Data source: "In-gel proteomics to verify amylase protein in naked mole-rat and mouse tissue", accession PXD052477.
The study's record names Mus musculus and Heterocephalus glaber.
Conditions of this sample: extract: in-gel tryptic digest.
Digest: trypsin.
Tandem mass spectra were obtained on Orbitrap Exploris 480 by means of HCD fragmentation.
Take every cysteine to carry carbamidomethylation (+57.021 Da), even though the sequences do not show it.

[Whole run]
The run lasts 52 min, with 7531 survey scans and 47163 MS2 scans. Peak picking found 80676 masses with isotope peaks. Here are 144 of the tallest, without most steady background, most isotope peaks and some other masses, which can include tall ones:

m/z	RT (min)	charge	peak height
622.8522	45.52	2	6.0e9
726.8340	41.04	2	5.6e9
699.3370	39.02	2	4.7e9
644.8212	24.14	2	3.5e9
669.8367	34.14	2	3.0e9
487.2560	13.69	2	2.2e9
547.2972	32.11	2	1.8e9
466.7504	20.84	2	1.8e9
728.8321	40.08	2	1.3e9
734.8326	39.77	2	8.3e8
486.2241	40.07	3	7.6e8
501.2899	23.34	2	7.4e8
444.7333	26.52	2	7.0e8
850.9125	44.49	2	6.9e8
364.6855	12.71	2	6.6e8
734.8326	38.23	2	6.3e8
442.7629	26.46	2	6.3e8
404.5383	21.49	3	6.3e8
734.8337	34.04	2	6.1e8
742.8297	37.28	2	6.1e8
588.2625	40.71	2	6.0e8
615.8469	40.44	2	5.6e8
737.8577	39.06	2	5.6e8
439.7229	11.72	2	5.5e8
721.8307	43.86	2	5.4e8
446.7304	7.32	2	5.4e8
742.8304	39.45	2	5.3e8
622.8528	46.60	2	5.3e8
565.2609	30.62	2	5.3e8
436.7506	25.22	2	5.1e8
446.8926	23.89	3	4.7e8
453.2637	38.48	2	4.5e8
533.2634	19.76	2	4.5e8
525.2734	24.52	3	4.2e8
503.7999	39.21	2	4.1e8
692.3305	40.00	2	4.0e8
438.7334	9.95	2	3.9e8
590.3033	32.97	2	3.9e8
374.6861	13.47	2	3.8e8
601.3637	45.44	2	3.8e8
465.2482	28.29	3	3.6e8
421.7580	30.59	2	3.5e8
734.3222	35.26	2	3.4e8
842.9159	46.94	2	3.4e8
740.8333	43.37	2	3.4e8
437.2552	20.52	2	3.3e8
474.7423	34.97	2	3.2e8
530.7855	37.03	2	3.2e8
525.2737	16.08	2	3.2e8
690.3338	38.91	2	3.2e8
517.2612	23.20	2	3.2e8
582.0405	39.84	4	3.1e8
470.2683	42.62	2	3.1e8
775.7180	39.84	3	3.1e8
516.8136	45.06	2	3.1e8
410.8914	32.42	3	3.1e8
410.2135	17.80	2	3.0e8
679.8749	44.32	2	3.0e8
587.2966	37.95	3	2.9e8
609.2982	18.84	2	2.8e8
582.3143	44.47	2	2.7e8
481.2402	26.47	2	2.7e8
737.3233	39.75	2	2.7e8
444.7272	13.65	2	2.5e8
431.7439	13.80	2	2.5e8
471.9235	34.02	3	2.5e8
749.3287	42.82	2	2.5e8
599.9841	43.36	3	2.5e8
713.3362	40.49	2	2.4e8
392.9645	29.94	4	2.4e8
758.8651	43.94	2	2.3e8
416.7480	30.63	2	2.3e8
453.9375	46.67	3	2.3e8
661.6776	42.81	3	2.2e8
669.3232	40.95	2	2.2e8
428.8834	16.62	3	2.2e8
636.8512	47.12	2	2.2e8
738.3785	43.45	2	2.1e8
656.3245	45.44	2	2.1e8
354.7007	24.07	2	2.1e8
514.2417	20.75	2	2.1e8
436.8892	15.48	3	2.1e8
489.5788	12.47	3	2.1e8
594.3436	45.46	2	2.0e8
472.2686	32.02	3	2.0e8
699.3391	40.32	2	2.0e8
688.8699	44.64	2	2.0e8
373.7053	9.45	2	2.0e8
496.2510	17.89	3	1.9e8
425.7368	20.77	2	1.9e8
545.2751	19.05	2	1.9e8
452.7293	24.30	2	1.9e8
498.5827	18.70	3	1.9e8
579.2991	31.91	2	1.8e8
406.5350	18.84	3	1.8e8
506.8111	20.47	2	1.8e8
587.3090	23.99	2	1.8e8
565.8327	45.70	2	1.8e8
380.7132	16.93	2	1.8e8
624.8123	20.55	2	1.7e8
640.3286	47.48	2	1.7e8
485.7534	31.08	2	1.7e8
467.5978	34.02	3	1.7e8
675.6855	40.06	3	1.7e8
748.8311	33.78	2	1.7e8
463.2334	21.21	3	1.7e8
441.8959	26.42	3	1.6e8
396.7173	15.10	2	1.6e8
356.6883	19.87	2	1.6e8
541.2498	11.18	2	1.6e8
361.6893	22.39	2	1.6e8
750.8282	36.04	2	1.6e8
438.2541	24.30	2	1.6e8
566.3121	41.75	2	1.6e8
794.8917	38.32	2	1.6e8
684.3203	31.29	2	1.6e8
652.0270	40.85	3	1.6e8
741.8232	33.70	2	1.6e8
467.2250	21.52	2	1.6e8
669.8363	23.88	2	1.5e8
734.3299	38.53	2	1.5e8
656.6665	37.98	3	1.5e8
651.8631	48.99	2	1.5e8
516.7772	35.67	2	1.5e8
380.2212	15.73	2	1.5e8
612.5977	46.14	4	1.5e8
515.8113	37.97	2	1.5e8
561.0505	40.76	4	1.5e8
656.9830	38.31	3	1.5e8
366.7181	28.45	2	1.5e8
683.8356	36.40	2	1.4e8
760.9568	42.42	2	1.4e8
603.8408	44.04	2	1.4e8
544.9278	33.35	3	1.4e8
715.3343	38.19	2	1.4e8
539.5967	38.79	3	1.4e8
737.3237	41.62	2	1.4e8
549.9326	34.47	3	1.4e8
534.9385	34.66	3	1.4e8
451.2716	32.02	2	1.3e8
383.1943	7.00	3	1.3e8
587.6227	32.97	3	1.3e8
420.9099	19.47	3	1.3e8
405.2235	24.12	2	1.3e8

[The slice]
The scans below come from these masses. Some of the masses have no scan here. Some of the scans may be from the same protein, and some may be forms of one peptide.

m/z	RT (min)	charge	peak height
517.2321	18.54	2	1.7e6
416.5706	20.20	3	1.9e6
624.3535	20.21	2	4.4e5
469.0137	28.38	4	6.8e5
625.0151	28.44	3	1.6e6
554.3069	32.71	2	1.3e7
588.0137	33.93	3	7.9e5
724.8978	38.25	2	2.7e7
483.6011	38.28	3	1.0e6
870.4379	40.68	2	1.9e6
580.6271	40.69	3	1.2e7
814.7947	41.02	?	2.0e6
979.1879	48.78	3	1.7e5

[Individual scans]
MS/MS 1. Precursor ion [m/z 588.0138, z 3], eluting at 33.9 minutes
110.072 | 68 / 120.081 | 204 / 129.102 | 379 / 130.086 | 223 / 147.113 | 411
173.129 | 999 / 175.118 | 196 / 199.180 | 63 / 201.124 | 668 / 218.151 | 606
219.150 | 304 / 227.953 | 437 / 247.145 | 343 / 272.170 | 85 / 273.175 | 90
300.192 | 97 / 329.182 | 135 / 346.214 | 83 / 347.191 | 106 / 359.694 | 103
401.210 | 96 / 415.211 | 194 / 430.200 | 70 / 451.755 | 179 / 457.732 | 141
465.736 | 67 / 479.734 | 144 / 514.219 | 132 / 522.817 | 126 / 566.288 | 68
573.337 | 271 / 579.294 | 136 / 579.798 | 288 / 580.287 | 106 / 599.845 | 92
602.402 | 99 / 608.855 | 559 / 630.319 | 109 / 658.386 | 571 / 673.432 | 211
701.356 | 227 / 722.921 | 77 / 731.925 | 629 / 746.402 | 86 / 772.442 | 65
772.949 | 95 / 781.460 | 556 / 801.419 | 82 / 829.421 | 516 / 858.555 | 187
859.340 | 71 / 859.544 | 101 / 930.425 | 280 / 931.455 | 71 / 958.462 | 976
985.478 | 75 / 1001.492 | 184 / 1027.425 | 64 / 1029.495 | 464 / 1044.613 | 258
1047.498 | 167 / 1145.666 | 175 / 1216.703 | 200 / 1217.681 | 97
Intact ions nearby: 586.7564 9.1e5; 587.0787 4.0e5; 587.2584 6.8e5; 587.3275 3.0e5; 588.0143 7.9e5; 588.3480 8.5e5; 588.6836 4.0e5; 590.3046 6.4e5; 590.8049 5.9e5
Peptide: TVVFVATGEGKASVLKR (confidence 99%)
Ions assigned: 120.081 Imm-F; 173.129 a2; 175.118 y1; 201.124 b2; 219.150 internal VF-28; 247.145 internal VF; 300.192 b3; 329.182 internal VATG; 346.214 internal VVF; 522.817 y10^2; 573.337 y11^2; 599.845 y12-18^2; 602.402 y5; 608.855 y12^2; 658.386 y13^2; 673.432 y6; 722.921 y14-18^2; 731.925 y14^2; 772.949 y15-17^2; 781.460 y15^2; 858.555 y8; 1044.613 y10; 1145.666 y11; 1216.703 y12

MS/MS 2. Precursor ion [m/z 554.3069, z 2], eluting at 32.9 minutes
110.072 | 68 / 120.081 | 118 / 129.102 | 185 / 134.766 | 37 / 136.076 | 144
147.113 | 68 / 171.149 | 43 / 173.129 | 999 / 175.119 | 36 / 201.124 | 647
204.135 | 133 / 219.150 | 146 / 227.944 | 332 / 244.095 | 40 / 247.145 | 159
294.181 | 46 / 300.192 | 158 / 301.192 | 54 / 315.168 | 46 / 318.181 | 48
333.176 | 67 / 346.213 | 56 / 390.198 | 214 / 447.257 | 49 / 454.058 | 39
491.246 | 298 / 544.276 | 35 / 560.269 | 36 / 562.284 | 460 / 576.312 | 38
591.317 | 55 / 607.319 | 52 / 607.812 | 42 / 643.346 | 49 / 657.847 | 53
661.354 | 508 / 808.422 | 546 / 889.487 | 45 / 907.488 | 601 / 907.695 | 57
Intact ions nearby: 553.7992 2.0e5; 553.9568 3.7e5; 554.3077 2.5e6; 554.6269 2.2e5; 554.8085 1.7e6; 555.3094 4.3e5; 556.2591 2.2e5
Against scan 1, this peptide measures about 654.42 Da lighter. Recurring here: that scan's b2 and b3. Shifted by that mass: scan 1's y8 to 204.135 (y2 here), y10 to 390.198 (y4 here), y11 to 491.246 (y5 here), y12 to 562.284 (y6 here).
Peptide: TVVFVATGEGK (confidence 99%)
Ions assigned: 120.081 Imm-F; 129.102 y1-18; 147.113 y1; 173.129 a2; 201.124 b2; 204.135 y2; 219.150 internal VF-28; 244.095 internal GEG; 247.145 internal VF; 300.192 b3; 315.168 y3-18; 318.181 internal FVA; 333.176 y3; 346.213 internal VVF; 390.198 y4; 447.257 b4; 491.246 y5; 544.276 y6-18; 562.284 y6; 643.346 y7-18; 661.354 y7; 808.422 y8; 889.487 y9-18; 907.488 y9

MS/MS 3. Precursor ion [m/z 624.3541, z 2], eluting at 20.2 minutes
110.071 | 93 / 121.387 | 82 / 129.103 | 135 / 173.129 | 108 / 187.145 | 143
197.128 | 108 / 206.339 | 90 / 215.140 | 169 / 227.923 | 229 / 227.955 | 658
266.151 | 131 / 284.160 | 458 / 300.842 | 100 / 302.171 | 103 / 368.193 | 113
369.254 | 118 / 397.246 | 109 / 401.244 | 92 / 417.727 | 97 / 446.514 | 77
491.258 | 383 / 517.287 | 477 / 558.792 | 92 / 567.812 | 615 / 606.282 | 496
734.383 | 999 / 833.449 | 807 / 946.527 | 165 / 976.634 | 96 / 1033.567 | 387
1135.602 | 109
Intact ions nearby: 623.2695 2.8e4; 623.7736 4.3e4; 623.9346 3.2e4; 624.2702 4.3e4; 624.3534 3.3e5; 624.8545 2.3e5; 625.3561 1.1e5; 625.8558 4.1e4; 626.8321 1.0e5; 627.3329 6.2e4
Peptide: ITSIVKDSSAAR (confidence 99%)
Ions assigned: 187.145 a2; 197.128 b2-18; 215.140 b2; 284.160 b3-18; 302.171 b3; 397.246 b4-18; 401.244 internal TSIV; 491.258 y5; 517.287 y10^2; 567.812 y11^2; 606.282 y6; 734.383 y7; 833.449 y8; 946.527 y9; 1033.567 y10

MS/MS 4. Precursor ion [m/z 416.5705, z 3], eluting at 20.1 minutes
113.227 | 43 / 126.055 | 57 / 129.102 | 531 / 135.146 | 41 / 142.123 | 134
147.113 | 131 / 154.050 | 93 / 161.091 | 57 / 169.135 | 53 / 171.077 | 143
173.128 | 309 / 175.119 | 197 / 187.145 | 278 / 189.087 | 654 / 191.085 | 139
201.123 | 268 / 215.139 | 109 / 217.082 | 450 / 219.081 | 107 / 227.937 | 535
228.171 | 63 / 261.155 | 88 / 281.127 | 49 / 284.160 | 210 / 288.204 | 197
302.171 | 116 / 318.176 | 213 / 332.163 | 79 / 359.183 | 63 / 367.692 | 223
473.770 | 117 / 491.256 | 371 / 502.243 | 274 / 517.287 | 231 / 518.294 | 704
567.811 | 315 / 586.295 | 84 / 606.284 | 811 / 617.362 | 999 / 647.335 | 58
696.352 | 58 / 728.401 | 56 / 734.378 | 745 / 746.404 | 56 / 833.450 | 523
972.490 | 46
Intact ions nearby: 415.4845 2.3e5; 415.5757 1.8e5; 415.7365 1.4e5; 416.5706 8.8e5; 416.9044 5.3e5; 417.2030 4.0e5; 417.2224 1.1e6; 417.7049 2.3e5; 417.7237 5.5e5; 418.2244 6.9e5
Same neutral mass as scan 3, in a different charge state and at about the same time. The peaks in common include that scan's b2, b3, y5, y6, y7, y8, y10^2 and y11^2.
Peptide: ITSIVKDSSAAR (confidence 99%)
Ions assigned: 175.119 y1; 187.145 a2; 215.139 b2; 284.160 b3-18; 302.171 b3; 359.183 y7-17^2; 367.692 y7^2; 473.770 y9^2; 491.256 y5; 517.287 y10^2; 567.811 y11^2; 606.284 y6; 734.378 y7; 833.450 y8

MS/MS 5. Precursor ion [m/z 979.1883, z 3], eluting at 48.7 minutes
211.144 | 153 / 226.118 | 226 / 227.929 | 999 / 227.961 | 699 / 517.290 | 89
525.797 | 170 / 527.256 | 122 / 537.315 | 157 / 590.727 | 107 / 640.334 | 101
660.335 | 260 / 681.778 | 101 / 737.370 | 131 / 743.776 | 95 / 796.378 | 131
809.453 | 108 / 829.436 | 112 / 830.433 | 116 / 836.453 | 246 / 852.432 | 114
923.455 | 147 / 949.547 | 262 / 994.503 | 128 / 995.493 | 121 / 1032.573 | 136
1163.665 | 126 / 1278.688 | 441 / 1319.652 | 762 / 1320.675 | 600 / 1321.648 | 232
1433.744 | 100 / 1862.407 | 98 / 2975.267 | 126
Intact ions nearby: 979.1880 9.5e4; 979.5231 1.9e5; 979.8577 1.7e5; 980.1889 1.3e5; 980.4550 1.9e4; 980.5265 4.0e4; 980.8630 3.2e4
Peptide: LPVPDSQVITIDPQLPVEAAAEDYARK (confidence 90%)
Ions assigned: 211.144 b2; 226.118 internal PQ; 537.315 y4; 640.334 internal PDSQVI; 660.335 y12^2; 737.370 b7; 829.436 y15^2; 836.453 b8; 852.432 y7; 923.455 y8; 949.547 b9; 994.503 y9; 1032.573 b10-18; 1163.665 b11; 1278.688 b12; 1319.652 y12

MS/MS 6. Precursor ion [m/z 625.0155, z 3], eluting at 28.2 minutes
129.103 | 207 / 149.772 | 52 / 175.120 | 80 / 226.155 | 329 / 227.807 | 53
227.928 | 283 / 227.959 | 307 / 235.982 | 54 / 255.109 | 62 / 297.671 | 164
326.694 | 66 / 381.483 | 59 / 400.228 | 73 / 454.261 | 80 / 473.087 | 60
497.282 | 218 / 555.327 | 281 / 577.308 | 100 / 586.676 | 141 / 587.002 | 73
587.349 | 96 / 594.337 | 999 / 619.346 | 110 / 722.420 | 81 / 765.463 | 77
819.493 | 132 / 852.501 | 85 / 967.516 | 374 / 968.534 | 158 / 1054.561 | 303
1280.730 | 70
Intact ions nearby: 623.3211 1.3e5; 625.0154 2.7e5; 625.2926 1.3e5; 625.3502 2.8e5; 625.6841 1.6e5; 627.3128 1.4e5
Peptide: DRIVAPISDSPKPPPQR (confidence 99%)
Ions assigned: 175.120 y1; 226.155 internal PK; 255.109 b2-17; 297.671 y5^2; 326.694 b6^2; 400.228 y3; 497.282 y4; 555.327 b5; 577.308 y5-17; 586.676 y16^3; 594.337 y5; 619.346 parent-17^3; 722.420 y6; 765.463 b7; 819.493 y7; 852.501 b8; 967.516 b9; 1054.561 b10

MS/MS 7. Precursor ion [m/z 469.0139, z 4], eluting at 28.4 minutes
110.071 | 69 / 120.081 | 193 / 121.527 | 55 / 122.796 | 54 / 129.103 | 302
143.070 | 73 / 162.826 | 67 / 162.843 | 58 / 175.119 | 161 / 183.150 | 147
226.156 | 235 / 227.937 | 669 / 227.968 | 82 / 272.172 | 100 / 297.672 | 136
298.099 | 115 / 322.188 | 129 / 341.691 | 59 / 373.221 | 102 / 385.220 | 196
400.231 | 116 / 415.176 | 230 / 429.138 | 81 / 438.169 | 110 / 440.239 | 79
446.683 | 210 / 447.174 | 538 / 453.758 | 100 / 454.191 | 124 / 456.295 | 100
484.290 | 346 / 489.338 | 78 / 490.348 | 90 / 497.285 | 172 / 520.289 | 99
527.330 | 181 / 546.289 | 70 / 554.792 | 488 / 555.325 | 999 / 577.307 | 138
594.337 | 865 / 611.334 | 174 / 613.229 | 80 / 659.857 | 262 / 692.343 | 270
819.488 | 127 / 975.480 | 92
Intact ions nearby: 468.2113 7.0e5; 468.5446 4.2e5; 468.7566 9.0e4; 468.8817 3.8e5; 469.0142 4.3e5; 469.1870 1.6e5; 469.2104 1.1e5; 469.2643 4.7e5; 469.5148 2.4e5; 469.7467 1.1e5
Same neutral mass as scan 6, in a different charge state and at about the same time. Recurring here: that scan's b5, y1, y3, y4, y5, y5^2 and y7.
Peptide: DRIVAPISDSPKPPPQR (confidence 99%)
Ions assigned: 175.119 y1; 226.156 internal PK; 297.672 y5^2; 385.220 b3; 400.231 y3; 440.239 y12^3; 453.758 y8^2; 456.295 a4; 484.290 b4; 497.285 y4; 527.330 a5; 554.792 y10^2; 555.325 b5; 577.307 y5-17; 594.337 y5; 611.334 y11^2; 659.857 y12^2; 819.488 y7

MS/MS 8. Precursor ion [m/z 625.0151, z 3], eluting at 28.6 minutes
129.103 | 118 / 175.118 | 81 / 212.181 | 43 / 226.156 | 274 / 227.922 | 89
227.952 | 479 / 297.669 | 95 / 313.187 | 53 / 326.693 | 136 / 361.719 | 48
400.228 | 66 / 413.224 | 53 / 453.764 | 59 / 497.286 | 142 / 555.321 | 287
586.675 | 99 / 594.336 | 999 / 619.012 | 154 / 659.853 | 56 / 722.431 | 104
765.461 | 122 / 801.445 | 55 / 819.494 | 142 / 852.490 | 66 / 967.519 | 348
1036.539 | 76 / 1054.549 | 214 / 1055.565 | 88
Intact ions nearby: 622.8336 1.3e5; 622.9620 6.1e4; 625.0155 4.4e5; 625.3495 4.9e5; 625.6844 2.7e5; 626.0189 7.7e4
Same precursor as scan 6 and at about the same time. Shared peaks include that scan's y1, y3, y4, y5, y5^2, y6, y7 and y16^3.
Peptide: DRIVAPISDSPKPPPQR (confidence 99%)
Ions assigned: 175.118 y1; 226.156 internal PK; 297.669 y5^2; 313.187 internal SPK; 326.693 b6^2; 361.719 y6^2; 400.228 y3; 453.764 y8^2; 497.286 y4; 555.321 b5; 586.675 y16^3; 594.336 y5; 619.012 parent-18^3; 659.853 y12^2; 722.431 y6; 765.461 b7; 801.445 y15^2; 819.494 y7; 852.490 b8; 967.519 b9; 1036.539 b10-18; 1054.549 b10

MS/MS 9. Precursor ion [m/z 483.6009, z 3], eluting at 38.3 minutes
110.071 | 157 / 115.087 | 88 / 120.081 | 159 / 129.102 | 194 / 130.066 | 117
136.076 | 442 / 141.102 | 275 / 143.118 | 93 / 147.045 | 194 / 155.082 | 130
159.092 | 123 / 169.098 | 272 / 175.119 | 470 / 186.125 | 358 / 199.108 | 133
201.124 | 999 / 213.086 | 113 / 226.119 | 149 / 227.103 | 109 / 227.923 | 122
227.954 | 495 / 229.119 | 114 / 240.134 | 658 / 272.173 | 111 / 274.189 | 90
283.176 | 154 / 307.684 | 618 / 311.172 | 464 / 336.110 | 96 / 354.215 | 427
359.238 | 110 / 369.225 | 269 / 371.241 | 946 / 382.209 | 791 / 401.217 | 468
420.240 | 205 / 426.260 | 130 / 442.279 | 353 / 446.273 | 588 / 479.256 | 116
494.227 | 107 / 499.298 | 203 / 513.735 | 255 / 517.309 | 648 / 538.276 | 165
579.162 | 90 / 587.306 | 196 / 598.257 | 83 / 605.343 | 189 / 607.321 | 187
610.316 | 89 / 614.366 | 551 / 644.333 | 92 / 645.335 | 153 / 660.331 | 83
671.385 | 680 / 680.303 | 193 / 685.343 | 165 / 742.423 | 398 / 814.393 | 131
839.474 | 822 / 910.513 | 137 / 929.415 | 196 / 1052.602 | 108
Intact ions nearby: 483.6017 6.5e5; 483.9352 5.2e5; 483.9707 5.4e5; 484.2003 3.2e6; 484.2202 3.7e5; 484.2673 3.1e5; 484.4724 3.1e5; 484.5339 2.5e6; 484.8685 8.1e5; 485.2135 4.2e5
Peptide: DLPAAAAPAGPASLAR (confidence 99%)
Ions assigned: 175.119 y1; 201.124 a2; 226.119 internal PAG; 229.119 b2; 240.134 internal PAA; 307.684 y6^2; 311.172 internal PAAA; 359.238 y3; 382.209 internal PAAAA; 420.240 y9^2; 446.273 y4; 499.298 y5-18; 517.309 y5; 610.316 b7; 614.366 y6; 671.385 y7; 742.423 y8; 839.474 y9; 910.513 y10
Probably mixed in: DSKYWPEPDEFHPER (4+), giving 401.217 y3; 494.227 b4; 538.276 y4; 680.303 b5; 685.343 y5; 929.415 y7

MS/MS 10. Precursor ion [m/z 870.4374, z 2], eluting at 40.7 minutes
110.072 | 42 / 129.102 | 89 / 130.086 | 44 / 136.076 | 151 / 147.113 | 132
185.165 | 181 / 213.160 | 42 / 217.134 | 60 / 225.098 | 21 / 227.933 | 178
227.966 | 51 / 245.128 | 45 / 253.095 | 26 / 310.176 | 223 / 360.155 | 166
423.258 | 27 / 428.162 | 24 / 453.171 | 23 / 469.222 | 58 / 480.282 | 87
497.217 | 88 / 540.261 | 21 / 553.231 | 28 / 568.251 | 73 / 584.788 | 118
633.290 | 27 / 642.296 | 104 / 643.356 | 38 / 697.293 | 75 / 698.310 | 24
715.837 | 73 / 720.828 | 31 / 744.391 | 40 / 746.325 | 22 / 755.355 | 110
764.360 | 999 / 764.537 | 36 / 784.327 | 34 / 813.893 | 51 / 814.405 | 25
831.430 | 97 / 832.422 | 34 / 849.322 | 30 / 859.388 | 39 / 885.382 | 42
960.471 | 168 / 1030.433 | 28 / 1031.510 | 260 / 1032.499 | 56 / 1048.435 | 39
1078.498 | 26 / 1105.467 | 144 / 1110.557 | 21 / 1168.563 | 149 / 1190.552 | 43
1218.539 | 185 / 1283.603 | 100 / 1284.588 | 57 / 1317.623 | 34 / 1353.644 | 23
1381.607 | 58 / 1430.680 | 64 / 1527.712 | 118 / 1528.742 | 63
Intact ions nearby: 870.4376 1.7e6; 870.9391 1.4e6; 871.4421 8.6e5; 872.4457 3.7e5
Peptide: LVPFDHAESTYGLYK (confidence 99%)
Ions assigned: 110.072 Imm-H; 129.102 y1-18; 130.086 y1-17; 136.076 Imm-Y; 147.113 y1; 185.165 a2; 213.160 b2; 217.134 internal PF-28; 225.098 internal DH-28; 245.128 internal PF; 253.095 internal DH; 310.176 y2; 360.155 internal PFD; 423.258 y3; 453.171 internal DHAE; 480.282 y4; 497.217 internal PFDH; 540.261 b10-18^2; 568.251 internal PFDHA; 584.788 y10^2; 633.290 y11-18^2; 642.296 y11^2; 643.356 y5; 697.293 internal PFDHAE; 715.837 b13^2; 744.391 y6; 755.355 y13-18^2; 764.360 y13^2; 813.893 y14^2; 814.405 y7-17; 831.430 y7; 960.471 y8; 1031.510 y9; 1168.563 y10; 1283.603 y11; 1317.623 b12; 1430.680 b13; 1527.712 y13

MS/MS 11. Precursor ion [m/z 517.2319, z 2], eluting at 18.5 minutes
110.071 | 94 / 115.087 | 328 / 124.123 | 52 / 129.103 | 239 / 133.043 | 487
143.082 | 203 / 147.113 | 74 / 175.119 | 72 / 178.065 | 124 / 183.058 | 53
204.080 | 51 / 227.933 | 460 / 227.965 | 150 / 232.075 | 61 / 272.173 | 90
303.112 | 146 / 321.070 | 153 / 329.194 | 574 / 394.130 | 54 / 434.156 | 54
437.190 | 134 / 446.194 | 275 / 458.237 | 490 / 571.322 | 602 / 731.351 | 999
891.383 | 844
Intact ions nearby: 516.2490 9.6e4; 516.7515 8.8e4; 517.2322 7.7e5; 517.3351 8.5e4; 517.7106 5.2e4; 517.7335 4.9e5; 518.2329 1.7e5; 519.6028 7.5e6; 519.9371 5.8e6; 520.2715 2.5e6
Peptide: AACCLEGPR (confidence 99%)
Ions assigned: 115.087 a2; 133.043 Imm-C(cam); 143.082 b2; 175.119 y1; 204.080 internal AC-28; 232.075 internal AC; 272.173 y2; 303.112 b3; 321.070 internal CC; 329.194 y3; 434.156 internal CCL; 437.190 y7-18^2; 446.194 y7^2; 458.237 y4; 571.322 y5; 731.351 y6; 891.383 y7

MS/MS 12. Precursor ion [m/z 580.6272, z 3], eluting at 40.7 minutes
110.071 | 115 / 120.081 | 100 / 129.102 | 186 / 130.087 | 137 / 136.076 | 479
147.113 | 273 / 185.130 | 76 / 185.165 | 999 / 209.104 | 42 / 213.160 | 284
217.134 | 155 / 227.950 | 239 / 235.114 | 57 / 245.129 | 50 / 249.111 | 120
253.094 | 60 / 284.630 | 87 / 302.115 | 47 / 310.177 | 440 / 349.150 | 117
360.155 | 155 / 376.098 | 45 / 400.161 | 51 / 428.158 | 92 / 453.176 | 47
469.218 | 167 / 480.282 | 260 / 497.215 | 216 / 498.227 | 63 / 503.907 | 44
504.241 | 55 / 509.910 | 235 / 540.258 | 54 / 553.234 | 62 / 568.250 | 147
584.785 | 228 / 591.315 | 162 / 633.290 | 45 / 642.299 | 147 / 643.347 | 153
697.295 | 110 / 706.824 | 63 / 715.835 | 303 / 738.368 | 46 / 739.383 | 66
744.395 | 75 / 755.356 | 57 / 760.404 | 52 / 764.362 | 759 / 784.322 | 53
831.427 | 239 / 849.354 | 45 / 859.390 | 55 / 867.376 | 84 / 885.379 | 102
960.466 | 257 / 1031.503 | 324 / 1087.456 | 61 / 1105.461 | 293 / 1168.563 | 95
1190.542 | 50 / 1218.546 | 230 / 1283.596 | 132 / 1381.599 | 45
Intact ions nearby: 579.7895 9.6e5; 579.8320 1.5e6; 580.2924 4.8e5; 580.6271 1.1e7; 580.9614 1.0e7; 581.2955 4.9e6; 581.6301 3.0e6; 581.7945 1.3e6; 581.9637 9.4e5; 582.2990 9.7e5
Same neutral mass as scan 10, at another charge and at about the same time. Recurring here: that scan's y7, y8, y9, y10, y10^2, y11, y11^2 and y13^2.
Peptide: LVPFDHAESTYGLYK (confidence 99%)
Ions assigned: 110.071 Imm-H; 120.081 Imm-F; 129.102 y1-18; 130.087 y1-17; 136.076 Imm-Y; 147.113 y1; 185.165 a2; 209.104 internal HA; 213.160 b2; 217.134 internal PF-28; 245.129 internal PF; 253.094 internal DH; 310.177 y2; 360.155 internal PFD; 400.161 internal FDH; 453.176 internal DHAE; 480.282 y4; 497.215 internal PFDH; 509.910 y13^3; 540.258 b10-18^2; 568.250 internal PFDHA; 584.785 y10^2; 633.290 y11-18^2; 642.299 y11^2; 643.347 y5; 697.295 internal PFDHAE; 706.824 y12-18^2; 715.835 y12^2; 744.395 y6; 755.356 y13-18^2; 764.362 y13^2; 831.427 y7; 960.466 y8; 1031.503 y9; 1168.563 y10; 1283.596 y11

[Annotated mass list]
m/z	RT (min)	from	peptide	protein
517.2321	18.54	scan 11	AACCLEGPR	Pgls
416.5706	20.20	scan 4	ITSIVKDSSAAR	Sdcbp
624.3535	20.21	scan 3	ITSIVKDSSAAR	Sdcbp
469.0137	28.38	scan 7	DRIVAPISDSPKPPPQR	Pgls
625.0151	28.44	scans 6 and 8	DRIVAPISDSPKPPPQR	Pgls
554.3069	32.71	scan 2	TVVFVATGEGK	Pgls
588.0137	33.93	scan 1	TVVFVATGEGKASVLKR	Pgls
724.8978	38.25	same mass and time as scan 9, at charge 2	DLPAAAAPAGPASLAR	Pgls
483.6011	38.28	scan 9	DLPAAAAPAGPASLAR	Pgls
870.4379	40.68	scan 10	LVPFDHAESTYGLYK	Pgls
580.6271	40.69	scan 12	LVPFDHAESTYGLYK	Pgls
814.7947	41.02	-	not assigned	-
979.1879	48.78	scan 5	LPVPDSQVITIDPQLPVEAAAEDYARK	Pgls

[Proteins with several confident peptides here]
- Scans 1, 2, 5, 6, 7, 8, 9, 10, 11 and 12: 7 peptides of 6-phosphogluconolactonase (Pgls, G5B7W0, Heterocephalus glaber). These scans cover residues 30-38, 57-72, 82-96, 103-129, 169-185 and 198-214 of its 258 residues.